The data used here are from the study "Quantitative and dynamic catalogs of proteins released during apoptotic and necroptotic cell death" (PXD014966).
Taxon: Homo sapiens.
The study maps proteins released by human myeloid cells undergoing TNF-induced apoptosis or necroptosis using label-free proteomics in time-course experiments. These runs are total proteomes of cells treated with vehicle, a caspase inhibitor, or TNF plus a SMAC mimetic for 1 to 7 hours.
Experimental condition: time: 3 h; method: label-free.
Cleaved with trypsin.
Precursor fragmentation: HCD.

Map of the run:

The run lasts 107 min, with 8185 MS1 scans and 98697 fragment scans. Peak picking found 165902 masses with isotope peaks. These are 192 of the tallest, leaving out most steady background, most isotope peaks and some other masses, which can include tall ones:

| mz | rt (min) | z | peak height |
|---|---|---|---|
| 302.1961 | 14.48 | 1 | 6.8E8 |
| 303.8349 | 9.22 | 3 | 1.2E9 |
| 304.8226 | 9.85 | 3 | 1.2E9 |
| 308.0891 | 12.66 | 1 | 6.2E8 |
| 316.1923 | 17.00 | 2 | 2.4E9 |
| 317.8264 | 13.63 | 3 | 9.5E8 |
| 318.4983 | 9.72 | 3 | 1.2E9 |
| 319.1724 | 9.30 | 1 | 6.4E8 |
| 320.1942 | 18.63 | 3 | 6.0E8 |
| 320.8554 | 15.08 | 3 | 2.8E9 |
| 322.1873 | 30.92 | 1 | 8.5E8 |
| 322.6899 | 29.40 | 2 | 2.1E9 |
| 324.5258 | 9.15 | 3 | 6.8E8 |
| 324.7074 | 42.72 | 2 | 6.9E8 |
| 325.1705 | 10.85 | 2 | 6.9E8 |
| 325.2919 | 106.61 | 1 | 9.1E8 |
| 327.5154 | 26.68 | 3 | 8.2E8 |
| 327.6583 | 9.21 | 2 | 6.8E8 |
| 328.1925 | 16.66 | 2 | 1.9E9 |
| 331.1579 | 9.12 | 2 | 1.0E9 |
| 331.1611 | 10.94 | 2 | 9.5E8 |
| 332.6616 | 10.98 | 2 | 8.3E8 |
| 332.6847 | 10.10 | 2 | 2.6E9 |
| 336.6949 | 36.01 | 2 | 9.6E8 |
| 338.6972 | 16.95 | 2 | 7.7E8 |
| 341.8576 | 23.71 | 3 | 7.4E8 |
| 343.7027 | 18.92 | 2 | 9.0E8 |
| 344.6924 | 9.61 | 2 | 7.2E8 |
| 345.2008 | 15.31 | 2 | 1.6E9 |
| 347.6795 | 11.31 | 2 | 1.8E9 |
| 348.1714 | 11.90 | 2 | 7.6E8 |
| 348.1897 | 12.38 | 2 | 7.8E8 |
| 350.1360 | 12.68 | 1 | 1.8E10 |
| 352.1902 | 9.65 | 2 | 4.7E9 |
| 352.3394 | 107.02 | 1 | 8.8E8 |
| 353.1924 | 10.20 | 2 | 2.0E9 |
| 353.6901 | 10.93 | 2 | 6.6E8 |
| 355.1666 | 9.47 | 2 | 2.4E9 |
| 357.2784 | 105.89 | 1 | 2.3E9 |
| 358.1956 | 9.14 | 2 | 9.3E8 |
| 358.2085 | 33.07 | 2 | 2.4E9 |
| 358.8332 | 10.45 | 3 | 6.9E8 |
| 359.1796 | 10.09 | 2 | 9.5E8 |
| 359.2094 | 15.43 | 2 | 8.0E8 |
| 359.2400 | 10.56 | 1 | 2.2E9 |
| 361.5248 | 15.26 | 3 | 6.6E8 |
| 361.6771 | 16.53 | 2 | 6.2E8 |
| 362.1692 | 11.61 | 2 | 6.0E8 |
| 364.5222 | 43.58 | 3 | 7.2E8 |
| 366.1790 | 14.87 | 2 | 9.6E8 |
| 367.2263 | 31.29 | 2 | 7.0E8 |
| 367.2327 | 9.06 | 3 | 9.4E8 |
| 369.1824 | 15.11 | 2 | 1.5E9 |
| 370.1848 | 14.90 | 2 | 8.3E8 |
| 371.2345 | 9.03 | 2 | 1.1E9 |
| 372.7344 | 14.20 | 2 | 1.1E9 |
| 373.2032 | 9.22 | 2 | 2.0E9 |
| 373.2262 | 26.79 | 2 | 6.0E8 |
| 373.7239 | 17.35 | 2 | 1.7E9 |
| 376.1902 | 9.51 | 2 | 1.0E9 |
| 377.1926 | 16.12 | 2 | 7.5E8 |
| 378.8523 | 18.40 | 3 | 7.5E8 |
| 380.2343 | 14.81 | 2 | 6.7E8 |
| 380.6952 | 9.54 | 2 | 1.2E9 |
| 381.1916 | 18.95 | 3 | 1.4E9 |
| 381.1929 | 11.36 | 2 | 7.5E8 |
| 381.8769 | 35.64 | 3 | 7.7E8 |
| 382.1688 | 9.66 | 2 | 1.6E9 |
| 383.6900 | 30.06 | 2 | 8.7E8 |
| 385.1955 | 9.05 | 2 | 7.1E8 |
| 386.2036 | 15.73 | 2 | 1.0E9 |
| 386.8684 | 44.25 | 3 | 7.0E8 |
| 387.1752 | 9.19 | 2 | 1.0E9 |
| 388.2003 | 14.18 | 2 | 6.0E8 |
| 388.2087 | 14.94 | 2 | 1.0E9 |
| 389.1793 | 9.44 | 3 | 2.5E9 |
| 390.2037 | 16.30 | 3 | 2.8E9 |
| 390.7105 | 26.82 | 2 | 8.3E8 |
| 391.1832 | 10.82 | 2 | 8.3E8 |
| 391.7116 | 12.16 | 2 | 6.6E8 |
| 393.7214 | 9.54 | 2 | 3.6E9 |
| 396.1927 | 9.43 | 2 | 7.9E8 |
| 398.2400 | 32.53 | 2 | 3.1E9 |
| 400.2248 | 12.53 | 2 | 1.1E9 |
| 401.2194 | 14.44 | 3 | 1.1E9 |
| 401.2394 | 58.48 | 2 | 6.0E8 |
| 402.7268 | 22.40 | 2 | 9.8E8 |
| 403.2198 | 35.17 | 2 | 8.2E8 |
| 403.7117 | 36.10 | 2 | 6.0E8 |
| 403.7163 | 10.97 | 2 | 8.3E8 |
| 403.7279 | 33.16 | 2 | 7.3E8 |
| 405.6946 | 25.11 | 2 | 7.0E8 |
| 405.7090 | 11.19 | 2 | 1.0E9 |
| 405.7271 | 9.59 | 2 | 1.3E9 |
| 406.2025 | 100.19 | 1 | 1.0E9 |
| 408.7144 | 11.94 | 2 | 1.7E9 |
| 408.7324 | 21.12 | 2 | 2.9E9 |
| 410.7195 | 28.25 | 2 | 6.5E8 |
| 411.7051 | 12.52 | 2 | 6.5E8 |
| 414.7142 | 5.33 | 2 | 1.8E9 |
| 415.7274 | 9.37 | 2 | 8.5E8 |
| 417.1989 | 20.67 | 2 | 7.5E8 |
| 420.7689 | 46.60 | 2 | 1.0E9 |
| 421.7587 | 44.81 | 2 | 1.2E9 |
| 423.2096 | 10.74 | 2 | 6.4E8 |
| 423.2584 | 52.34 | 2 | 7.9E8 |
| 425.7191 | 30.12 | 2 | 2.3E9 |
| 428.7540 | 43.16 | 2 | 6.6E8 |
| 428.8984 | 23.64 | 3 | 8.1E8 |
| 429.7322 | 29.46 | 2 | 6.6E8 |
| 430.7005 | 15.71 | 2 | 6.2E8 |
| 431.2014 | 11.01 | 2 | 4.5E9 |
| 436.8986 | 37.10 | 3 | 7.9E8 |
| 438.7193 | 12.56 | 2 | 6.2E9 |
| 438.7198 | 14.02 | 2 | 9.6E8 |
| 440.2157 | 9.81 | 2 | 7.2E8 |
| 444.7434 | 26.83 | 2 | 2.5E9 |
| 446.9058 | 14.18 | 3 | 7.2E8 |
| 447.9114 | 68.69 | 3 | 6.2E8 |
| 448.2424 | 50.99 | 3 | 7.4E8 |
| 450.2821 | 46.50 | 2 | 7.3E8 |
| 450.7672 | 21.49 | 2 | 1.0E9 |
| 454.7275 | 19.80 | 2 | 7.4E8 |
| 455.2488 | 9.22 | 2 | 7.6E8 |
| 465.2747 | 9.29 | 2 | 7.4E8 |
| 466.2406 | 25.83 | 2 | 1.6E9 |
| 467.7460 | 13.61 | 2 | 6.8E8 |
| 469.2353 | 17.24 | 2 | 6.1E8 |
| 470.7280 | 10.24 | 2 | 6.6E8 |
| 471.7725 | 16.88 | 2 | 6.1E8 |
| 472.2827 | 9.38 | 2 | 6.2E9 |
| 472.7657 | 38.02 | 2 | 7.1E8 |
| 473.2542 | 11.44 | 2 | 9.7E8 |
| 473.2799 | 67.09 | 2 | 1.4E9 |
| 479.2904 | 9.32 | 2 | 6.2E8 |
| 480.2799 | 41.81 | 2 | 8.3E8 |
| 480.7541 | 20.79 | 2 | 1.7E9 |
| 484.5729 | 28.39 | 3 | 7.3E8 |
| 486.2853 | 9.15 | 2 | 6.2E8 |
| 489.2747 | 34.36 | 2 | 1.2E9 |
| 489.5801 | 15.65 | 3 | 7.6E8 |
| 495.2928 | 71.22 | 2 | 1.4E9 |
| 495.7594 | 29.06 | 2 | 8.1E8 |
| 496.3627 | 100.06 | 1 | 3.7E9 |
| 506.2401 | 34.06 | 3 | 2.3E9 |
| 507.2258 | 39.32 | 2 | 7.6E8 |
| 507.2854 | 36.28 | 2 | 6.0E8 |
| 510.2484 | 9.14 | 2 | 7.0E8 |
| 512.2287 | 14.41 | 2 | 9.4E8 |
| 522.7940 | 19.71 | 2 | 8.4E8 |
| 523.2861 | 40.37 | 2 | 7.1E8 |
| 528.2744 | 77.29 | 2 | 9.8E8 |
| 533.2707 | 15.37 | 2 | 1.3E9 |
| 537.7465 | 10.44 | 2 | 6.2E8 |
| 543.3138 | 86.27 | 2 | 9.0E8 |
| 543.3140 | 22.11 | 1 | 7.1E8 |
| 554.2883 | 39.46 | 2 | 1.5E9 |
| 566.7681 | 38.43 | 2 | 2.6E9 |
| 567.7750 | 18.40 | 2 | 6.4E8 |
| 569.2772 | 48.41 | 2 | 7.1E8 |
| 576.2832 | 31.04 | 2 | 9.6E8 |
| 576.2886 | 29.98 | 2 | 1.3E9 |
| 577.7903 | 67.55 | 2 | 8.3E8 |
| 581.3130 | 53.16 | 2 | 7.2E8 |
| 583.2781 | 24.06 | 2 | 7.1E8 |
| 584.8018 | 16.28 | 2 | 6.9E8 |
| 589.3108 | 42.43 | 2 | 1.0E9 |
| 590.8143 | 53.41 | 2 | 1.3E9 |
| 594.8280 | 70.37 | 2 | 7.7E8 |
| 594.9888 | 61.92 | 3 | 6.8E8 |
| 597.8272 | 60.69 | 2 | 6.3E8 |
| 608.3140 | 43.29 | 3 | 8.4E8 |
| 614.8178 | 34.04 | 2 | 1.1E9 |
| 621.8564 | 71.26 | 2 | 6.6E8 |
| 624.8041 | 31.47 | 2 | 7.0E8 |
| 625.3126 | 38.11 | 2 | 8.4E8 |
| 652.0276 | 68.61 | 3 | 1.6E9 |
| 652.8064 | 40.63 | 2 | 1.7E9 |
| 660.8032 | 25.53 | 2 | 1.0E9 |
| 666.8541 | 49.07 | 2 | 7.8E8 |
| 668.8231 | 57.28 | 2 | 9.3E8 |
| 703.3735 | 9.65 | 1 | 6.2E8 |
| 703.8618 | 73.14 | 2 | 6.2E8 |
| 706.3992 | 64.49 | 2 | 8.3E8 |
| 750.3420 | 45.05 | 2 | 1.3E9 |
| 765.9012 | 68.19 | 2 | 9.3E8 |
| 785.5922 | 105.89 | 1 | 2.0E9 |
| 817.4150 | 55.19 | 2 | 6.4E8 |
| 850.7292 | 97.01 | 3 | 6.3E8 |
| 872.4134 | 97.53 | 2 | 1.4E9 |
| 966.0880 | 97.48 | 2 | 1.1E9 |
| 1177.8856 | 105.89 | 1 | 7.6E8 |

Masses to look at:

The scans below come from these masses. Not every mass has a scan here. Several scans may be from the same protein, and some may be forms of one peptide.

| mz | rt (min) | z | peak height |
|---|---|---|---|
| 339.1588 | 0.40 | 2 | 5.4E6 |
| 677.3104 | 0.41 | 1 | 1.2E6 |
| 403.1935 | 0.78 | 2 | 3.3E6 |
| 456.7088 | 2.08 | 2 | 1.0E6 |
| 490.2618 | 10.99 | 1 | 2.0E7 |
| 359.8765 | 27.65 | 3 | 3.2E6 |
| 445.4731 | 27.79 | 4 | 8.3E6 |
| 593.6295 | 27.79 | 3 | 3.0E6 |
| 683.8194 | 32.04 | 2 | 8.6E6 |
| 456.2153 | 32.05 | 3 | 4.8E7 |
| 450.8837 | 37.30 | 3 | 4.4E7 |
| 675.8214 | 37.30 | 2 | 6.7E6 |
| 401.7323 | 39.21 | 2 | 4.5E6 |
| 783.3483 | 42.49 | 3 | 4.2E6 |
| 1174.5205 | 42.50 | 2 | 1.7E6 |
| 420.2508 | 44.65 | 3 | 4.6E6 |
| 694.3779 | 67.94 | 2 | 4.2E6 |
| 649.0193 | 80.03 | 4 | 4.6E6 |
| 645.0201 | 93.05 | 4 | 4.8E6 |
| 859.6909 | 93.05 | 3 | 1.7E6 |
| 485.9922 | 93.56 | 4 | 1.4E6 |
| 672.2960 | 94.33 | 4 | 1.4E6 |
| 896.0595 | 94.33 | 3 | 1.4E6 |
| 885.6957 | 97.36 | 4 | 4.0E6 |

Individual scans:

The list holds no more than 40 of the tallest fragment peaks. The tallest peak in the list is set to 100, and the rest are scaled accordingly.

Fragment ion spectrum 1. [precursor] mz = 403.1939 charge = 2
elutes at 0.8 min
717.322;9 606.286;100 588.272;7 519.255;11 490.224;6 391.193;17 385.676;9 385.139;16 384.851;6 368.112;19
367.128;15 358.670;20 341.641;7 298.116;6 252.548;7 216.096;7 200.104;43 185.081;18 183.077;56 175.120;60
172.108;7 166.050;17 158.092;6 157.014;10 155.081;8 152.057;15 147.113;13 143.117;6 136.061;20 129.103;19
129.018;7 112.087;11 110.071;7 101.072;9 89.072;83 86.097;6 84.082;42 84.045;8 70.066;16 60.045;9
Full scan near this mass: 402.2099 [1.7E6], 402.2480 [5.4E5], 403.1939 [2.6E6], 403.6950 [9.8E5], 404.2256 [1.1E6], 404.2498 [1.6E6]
Putative peptide: AQSQTDR
Est. probability: 0.95
Source protein: HLA class I histocompatibility antigen, A alpha chain (HLA-A, P04439)
Fragment annotation: y1 175.120, y3 391.193, y4 519.255, y5 606.286, b2 200.104, y1-NH3 158.092, y5-H2O 588.272, y6-NH3 717.322, y6-H2O++ 358.670, b2-NH3 183.077, a2 172.108, int QS 216.096, imm(S) 60.045, imm(Q-NH3) 84.045, imm(Q) 101.072, imm(R-NH3) 112.087

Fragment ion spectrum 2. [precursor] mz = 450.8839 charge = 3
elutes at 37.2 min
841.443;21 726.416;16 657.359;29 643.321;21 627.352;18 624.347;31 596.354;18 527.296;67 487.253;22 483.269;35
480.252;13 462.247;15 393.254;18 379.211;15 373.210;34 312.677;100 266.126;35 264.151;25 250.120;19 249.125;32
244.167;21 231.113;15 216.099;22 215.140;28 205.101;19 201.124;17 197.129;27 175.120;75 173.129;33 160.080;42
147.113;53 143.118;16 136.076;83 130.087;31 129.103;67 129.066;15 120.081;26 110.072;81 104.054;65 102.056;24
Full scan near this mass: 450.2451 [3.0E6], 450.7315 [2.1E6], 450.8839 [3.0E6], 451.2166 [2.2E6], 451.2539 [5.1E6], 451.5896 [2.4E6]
Putative peptide: MTNYDVEHTIK
Est. probability: 0.90
Source protein: Annexin A6 (ANXA6, P08133)
Fragment annotation: y1 147.113, y5 627.352, y6 726.416, y7 841.443, y1-H2O 129.103, y1-NH3 130.087, a2 205.101, imm(E) 102.056, imm(M) 104.054, imm(H) 110.072, imm(Y) 136.076
Apparently also in the isolation window: HQITYLIHQAK (3+), giving b2 266.126, b3 379.211, y4 483.269, y5 596.354, b5 643.321

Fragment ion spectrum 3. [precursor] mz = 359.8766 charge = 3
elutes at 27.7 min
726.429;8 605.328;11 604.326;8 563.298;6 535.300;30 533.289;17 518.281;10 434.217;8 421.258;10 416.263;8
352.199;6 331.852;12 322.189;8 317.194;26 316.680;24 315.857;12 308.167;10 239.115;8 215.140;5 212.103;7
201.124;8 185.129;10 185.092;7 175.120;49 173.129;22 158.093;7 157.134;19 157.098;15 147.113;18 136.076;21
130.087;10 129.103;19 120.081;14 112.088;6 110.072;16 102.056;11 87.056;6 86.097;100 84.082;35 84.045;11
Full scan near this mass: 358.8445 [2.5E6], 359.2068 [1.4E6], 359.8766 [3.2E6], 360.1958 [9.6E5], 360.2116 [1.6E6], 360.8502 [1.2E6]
Putative peptide: LTHPNVVAAR
Est. probability: 0.99
Source protein: Inhibitor of nuclear factor kappa-B kinase subunit beta (IKBKB, O14920)
Fragment annotation: y1 175.120, y3 317.194, y4 416.263, y7 726.429, b2 215.140, b3 352.199, b5 563.298, y1-NH3 158.093, a5 535.300, imm(L/I) 86.097, imm(N) 87.056, imm(H) 110.072, imm(R-NH3) 112.088

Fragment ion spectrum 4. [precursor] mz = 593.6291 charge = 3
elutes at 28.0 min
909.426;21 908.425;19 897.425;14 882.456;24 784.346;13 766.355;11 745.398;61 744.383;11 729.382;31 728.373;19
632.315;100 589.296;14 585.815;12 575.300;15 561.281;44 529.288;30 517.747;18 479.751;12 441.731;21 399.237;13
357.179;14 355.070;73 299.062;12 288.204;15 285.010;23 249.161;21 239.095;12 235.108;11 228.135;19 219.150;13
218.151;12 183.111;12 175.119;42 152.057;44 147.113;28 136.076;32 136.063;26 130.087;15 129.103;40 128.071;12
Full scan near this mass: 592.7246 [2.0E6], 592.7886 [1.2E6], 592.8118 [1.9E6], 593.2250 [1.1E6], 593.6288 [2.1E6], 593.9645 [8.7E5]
Putative peptide: LNSHM(+15.99)NALHLGSQANR
Est. probability: 0.90
Source protein: Glucose-6-phosphate 1-dehydrogenase (G6PD, P11413)
Fragment annotation: y1 175.119, y5 575.300, y6 632.315, y7 745.398, y8 882.456, y8++ 441.731, b2 228.135, b7 784.346, b8 897.425, b9++ 517.747, y7-NH3 728.373

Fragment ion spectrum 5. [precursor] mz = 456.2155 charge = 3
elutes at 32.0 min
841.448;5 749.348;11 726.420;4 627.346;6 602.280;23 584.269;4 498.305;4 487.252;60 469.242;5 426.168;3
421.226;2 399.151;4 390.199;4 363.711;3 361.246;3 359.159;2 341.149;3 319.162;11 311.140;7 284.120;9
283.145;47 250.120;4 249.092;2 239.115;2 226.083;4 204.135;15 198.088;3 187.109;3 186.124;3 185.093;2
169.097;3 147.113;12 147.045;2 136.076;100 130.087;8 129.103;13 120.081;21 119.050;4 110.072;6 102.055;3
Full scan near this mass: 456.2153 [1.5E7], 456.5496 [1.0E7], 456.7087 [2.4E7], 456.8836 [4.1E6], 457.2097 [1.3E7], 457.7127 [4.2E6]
Relative to scan 2, this peptide measures about 15.99 Da heavier. Shared peaks include scan 2's y1, y5, y6 and y7.
Putative peptide: M(+15.99)TNYDVEHTIK
Est. probability: 0.99
Source protein: Annexin A6 (ANXA6, P08133)
Fragment annotation: y1 147.113, y3 361.246, y4 498.305, y5 627.346, y6 726.420, y6++ 363.711, y7 841.448, y7++ 421.226, b2 249.092, y1-H2O 129.103, y1-NH3 130.087, b2-CH4SO 185.093, imm(E) 102.055, imm(H) 110.072, imm(Y) 136.076

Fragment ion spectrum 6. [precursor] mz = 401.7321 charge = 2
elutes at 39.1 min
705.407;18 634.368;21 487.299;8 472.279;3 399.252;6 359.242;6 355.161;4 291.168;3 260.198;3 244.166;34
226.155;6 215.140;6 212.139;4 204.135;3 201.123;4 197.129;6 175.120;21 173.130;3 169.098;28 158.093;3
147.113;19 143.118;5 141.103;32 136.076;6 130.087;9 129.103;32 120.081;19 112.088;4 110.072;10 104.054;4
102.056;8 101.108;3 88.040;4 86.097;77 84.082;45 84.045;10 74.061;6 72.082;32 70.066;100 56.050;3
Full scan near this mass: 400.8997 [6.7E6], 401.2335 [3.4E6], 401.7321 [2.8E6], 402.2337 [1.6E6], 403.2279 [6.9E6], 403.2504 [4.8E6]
Putative peptide: PAFQAIR
Est. probability: 0.98
Source protein: Activating signal cointegrator 1 complex subunit 3 (ASCC3, Q8N3C0)
Fragment annotation: y1 175.120, y3 359.242, y4 487.299, y5 634.368, y6 705.407, b2 169.098, y1-NH3 158.093, a2 141.103, imm(P) 70.066, imm(Q-NH3) 84.045, imm(L/I) 86.097, imm(R-NH3) 112.088, imm(F) 120.081

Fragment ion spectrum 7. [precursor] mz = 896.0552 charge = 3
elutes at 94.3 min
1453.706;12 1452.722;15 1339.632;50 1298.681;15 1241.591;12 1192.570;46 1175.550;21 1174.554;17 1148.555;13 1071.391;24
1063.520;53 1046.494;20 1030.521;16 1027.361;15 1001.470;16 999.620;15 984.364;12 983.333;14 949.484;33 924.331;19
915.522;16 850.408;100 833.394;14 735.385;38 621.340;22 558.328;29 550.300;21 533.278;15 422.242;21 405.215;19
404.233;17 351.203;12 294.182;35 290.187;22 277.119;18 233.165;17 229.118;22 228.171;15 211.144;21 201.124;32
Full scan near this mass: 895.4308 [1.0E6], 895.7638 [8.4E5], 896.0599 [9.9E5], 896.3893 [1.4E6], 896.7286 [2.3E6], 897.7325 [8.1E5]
Putative peptide: LPSTGEGTQFYLFENVDNAQQFK with an iron(III) ion in place of three protons (+52.911 Da); the site is not settled
Est. probability: 0.90
Source protein: Heme oxygenase 2 (HMOX2, P30519)
Fragment annotation: y2 294.182, y3 422.242, y4 550.300, y5 621.340, y6 735.385, y7 850.408, y8 949.484, y9 1063.520, y10 1192.570, y11 1339.632, y12 1452.722, b2 211.144, b9 924.331, b10 1071.391, y3-H2O 404.233, y3-NH3 405.215, y4-NH3 533.278, y7-NH3 833.394, y9-NH3 1046.494, y10-H2O 1174.554, y10-NH3 1175.550, int FE 277.119

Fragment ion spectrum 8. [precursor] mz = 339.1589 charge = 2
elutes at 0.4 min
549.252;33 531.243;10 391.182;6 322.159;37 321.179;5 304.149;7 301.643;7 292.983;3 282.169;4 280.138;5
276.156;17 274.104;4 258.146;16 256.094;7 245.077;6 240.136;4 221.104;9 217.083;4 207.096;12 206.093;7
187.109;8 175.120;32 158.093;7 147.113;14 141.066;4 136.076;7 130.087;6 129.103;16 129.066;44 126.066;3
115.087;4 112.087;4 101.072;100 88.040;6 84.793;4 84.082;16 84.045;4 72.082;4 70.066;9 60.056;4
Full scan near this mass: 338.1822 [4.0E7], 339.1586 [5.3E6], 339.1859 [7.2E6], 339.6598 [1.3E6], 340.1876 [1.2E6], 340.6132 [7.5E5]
Putative peptide: GAGTDEK
Est. probability: 0.90
Source protein: Annexin A6 (ANXA6, P08133)
Fragment annotation: y1 147.113, y2 276.156, y3 391.182, y5 549.252, b2 129.066, y1-H2O 129.103, y1-NH3 130.087, y2-H2O 258.146, y5-H2O 531.243, y6-H2O++ 301.643, a2 101.072, a3 158.093, int TD 217.083, int DE 245.077, int GTD-H2O 256.094, int GTD 274.104, imm(E-H2O) 84.045, imm(K-NH3) 84.082, imm(D) 88.040

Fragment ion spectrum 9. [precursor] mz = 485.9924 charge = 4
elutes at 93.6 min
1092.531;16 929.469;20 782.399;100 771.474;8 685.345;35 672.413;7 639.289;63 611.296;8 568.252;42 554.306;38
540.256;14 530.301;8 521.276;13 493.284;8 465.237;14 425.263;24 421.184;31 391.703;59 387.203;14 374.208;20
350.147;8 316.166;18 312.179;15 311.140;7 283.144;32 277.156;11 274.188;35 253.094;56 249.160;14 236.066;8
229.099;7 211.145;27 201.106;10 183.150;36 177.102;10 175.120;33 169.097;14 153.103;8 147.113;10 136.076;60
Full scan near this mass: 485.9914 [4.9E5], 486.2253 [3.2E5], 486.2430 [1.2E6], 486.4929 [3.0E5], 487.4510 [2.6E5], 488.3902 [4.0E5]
Putative peptide: DHPAFAPLYFPMELHR
Est. probability: 0.99
Source protein: Heme oxygenase 2 (HMOX2, P30519)
Fragment annotation: y1 175.120, y2 312.179, y3 425.263, y4 554.306, y5 685.345, y6 782.399, y6++ 391.703, y7 929.469, y7++ 465.237, y8 1092.531, b2 253.094, b3 350.147, b4 421.184, b5 568.252, b6 639.289, b6-H2O++ 311.140, a5 540.256, a6 611.296, int PA 169.097, int PL-CO 183.150, int PM-CO 201.106, int PL 211.145, int PM 229.099, int LY-CO 249.160, int LY 277.156, int PAF 316.166, int PLY 374.208, int PAFA 387.203, int PLYF 521.276, imm(Y) 136.076

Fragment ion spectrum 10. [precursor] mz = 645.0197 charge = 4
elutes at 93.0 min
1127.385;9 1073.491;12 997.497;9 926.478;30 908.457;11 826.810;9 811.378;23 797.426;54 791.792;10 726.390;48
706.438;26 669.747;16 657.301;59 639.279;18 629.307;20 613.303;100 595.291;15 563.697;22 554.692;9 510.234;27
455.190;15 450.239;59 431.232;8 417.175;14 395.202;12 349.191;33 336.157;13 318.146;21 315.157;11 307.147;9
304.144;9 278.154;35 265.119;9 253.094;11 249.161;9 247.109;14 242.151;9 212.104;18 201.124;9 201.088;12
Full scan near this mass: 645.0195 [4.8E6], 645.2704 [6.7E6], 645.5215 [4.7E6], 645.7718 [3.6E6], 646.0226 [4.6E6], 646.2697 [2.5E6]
Putative peptide: GSIHDFPGFDPNQDAEALYTAMK and an iron(III) ion in place of three protons (+52.911 Da), position not fixed by the fragments
Est. probability: 0.90
Source protein: Annexin A6 (ANXA6, P08133)
Fragment annotation: y2 278.154, y3 349.191, y4 450.239, y5 613.303, y6 726.390, y7 797.426, y8 926.478, y9 997.497, b4 395.202, b5 510.234, b6 657.301, b8 811.378, b10++ 563.697, y5-H2O 595.291, y8-H2O 908.457, b10-H2O++ 554.692, a6 629.307, int AE 201.088, int SI 201.124, int PN 212.104, int YT-H2O 247.109, int HD 253.094, int YT 265.119, int YTA-H2O 318.146, int YTA 336.157, int DFPG 417.175, int PNQD 455.190

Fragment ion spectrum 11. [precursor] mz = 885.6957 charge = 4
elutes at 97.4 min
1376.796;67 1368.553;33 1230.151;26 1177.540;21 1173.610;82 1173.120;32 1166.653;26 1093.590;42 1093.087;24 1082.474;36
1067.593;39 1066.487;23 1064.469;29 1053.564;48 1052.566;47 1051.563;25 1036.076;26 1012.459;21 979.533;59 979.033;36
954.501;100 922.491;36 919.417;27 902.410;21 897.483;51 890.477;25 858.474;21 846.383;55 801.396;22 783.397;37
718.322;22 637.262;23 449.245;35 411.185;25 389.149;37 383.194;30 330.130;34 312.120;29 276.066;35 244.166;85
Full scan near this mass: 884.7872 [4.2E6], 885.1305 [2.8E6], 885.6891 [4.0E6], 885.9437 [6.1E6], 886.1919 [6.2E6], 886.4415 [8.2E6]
Putative peptide: EEAVQTFNYLC(+57.02)DLIESNHPIVLGPNNTNLPK
Est. probability: 0.90
Source protein: Importin-5 (IPO5, O00410)
Fragment annotation: y2 244.166, y8 897.483, y8++ 449.245, y9 954.501, y10 1067.593, y11 1166.653, y13 1376.796, y17++ 922.491, y18++ 979.033, y20++ 1093.087, b3 330.130, b8 919.417, b9 1082.474, y7-NH3 783.397, b3-H2O 312.120, b4-H2O 411.185, b9-H2O 1064.469, b10-H2O 1177.540, int C(+57.02)D 276.066, int LC(+57.02)D 389.149, y18++ iso1 979.533, y20++ iso1 1093.590

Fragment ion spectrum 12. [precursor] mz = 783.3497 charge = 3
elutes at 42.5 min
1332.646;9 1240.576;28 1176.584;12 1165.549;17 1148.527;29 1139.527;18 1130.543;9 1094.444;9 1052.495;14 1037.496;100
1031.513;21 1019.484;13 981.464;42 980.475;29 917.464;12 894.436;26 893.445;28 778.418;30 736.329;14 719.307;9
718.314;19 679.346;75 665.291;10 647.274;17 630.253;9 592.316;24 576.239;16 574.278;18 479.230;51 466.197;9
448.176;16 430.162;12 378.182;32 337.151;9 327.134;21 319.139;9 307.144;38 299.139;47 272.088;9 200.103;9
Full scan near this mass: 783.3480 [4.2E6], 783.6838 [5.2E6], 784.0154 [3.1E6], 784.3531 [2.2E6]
Putative peptide: GGSYTQAASSDSAQGSDVSLTAC(+57.02)K
Est. probability: 0.99
Source protein: HLA class I histocompatibility antigen, A alpha chain (HLA-A, P04439)
Fragment annotation: y2 307.144, y3 378.182, y4 479.230, y5 592.316, y6 679.346, y7 778.418, y8 893.445, y9 980.475, y10 1037.496, y11 1165.549, b5 466.197, b7 665.291, b8 736.329, y10-H2O 1019.484, y11-NH3 1148.527, y11-H2O++ 574.278, b6-H2O 576.239, b7-H2O 647.274, b8-H2O 718.314, b8-NH3 719.307, b12-H2O 1094.444, int QA 200.103

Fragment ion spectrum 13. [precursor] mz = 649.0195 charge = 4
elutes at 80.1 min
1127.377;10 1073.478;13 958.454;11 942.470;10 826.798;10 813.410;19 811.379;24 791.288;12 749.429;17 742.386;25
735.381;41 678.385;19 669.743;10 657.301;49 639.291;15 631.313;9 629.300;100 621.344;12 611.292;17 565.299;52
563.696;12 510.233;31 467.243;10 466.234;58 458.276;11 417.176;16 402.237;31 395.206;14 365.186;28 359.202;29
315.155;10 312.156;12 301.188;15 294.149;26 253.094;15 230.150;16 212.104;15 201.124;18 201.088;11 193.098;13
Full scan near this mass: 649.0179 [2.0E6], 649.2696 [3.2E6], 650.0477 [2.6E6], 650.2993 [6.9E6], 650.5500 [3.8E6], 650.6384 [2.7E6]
Relative to scan 10, this peptide measures about 16.00 Da heavier. Recurring here: that scan's b4, b5, b6, b8 and b10++. Moved by the same mass: scan 10's y2 to 294.149, y3 to 365.186, y4 to 466.234, y5 to 629.300, y6 to 742.386.
Putative peptide: GSIHDFPGFDPNQDAEALYTAM(+15.99)K, carrying an iron(III) ion in place of three protons (+52.911 Da) at an undetermined site
Est. probability: 0.90
Source protein: Annexin A6 (ANXA6, P08133)
Fragment annotation: y2 294.149, y3 365.186, y4 466.234, y5 629.300, y5++ 315.155, y6 742.386, y7 813.410, y8 942.470, b4 395.206, b5 510.233, b6 657.301, b8 811.379, b9 958.454, b10++ 563.696, y3-CH4SO 301.188, y4-CH4SO 402.237, y5-CH4SO 565.299, y5-H2O 611.292, y6-CH4SO 678.385, b6-H2O 639.291, a3 230.150, int AE 201.088, int SI 201.124, int PN 212.104, int HD 253.094, int DFPG 417.176

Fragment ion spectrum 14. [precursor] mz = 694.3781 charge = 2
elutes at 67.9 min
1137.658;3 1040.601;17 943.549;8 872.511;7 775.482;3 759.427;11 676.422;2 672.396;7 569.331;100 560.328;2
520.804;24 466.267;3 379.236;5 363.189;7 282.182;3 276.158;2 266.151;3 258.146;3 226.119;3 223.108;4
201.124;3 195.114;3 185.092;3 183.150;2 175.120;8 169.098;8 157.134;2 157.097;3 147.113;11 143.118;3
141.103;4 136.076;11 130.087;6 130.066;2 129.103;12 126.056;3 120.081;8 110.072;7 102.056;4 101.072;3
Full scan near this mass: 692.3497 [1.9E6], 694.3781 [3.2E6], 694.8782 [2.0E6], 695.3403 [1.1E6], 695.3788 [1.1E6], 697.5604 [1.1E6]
Putative peptide: YSPPAISPLVSEK
Est. probability: 0.99
Source protein: Ubiquitin carboxyl-terminal hydrolase 10 (USP10, Q14694)
Fragment annotation: y1 147.113, y2 276.158, y3 363.189, y6 672.396, y7 759.427, y8 872.511, y9 943.549, y10 1040.601, y10++ 520.804, y11 1137.658, y11++ 569.331, y1-H2O 129.103, y1-NH3 130.087, y2-H2O 258.146, y11-H2O++ 560.328, a2 223.108, int PA-CO 141.103, int SP-CO 157.097, int PA 169.098, int SP 185.092, int PP 195.114, int IS 201.124, int PPA 266.151, int PAI 282.182, int PPAI 379.236, int PPAIS 466.267, imm(E) 102.056, imm(Y) 136.076

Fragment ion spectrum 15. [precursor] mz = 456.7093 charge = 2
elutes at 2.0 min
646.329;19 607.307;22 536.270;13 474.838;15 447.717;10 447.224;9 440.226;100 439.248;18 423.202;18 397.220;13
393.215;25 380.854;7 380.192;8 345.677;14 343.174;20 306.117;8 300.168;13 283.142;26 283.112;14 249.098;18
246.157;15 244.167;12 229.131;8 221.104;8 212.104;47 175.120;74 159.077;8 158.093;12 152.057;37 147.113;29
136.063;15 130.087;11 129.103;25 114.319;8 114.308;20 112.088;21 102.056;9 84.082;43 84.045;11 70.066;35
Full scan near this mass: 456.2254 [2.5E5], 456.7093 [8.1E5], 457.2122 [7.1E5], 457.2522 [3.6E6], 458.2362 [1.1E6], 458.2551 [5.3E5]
Putative peptide: ASM(+15.99)AGASSSK
Est. probability: 0.90
Source protein: Treacle protein (TCOF1, Q13428)
Fragment annotation: y1 147.113, y6 536.270, y7 607.307, b2 159.077, y1-H2O 129.103, y1-NH3 130.087, imm(K-NH3) 84.082

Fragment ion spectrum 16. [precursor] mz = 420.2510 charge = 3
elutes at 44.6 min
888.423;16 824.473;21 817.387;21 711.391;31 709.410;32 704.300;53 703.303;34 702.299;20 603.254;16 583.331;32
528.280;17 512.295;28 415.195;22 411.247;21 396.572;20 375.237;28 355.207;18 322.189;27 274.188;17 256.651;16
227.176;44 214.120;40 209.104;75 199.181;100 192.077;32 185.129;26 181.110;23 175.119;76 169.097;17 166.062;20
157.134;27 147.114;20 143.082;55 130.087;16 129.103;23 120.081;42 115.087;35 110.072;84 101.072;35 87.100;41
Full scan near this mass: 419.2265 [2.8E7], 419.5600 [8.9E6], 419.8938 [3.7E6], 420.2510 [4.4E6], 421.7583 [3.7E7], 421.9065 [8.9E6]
Putative peptide: AHLLLQAHLSR
Est. probability: 0.99
Source protein: Activating signal cointegrator 1 complex subunit 3 (ASCC3, Q8N3C0)
Fragment annotation: y1 175.119, y3 375.237, y4 512.295, y4++ 256.651, y5 583.331, y6 711.391, y7 824.473, y10+++ 396.572, b2 209.104, b3 322.189, a2 181.110, imm(Q) 101.072, imm(H) 110.072
Apparently also in the isolation window: ERELQNTVANLHVR (4+), giving y2 274.188, y3 411.247, b3 415.195, b4 528.280, y6 709.410

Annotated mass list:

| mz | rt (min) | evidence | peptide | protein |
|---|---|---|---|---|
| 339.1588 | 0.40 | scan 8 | GAGTDEK | ANXA6 |
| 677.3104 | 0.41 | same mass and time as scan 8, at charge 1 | GAGTDEK | ANXA6 |
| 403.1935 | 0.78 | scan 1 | AQSQTDR | HLA-A |
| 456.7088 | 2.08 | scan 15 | ASM(+15.99)AGASSSK | TCOF1 |
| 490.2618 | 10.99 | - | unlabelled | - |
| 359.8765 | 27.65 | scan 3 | LTHPNVVAAR | IKBKB |
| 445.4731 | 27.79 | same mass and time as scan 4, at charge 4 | LNSHM(+15.99)NALHLGSQANR | G6PD |
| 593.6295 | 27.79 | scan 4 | LNSHM(+15.99)NALHLGSQANR | G6PD |
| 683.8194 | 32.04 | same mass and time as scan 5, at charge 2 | M(+15.99)TNYDVEHTIK | ANXA6 |
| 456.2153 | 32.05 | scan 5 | M(+15.99)TNYDVEHTIK | ANXA6 |
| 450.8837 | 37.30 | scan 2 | MTNYDVEHTIK | ANXA6 |
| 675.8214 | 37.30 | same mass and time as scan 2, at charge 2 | MTNYDVEHTIK | ANXA6 |
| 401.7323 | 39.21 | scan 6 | PAFQAIR | ASCC3 |
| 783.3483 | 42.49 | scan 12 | GGSYTQAASSDSAQGSDVSLTAC(+57.02)K | HLA-A |
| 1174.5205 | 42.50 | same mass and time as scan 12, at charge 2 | GGSYTQAASSDSAQGSDVSLTAC(+57.02)K | HLA-A |
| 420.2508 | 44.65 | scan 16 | AHLLLQAHLSR | ASCC3 |
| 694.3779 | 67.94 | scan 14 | YSPPAISPLVSEK | USP10 |
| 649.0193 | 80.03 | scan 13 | GSIHDFPGFDPNQDAEALYTAM(+15.99)K with an iron(III) ion in place of three protons (+52.911 Da); the site is not settled | ANXA6 |
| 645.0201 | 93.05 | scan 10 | GSIHDFPGFDPNQDAEALYTAMK + an iron(III) ion in place of three protons (+52.911 Da) (site open) | ANXA6 |
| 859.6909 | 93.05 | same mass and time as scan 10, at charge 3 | GSIHDFPGFDPNQDAEALYTAMK with an iron(III) ion in place of three protons (+52.911 Da) (unlocalised) | ANXA6 |
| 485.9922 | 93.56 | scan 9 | DHPAFAPLYFPMELHR | HMOX2 |
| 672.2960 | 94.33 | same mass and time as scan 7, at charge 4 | LPSTGEGTQFYLFENVDNAQQFK plus an iron(III) ion in place of three protons (+52.911 Da), site not determined | HMOX2 |
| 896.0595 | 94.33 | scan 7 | LPSTGEGTQFYLFENVDNAQQFK and an iron(III) ion in place of three protons (+52.911 Da), position not fixed by the fragments | HMOX2 |
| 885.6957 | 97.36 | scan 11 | EEAVQTFNYLC(+57.02)DLIESNHPIVLGPNNTNLPK | IPO5 |

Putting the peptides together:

- Scans 1 and 12: 2 peptides of HLA class I histocompatibility antigen, A alpha chain (HLA-A, P04439). These scans cover residues 93-99 and 341-364 of its 365 residues.
- Scans 2, 5, 8, 10 and 13: 3 peptides of Annexin A6 (ANXA6, P08133). These scans cover residues 12-34, 450-456 and 569-579 of its 673 residues.
- Scans 6 and 16: 2 peptides of Activating signal cointegrator 1 complex subunit 3 (ASCC3, Q8N3C0). These scans cover residues 1544-1550 and 1891-1901 of its 2202 residues.
- Scans 7 and 9: 2 peptides of Heme oxygenase 2 (HMOX2, P30519). These scans cover residues 90-105 and 177-199 of its 316 residues.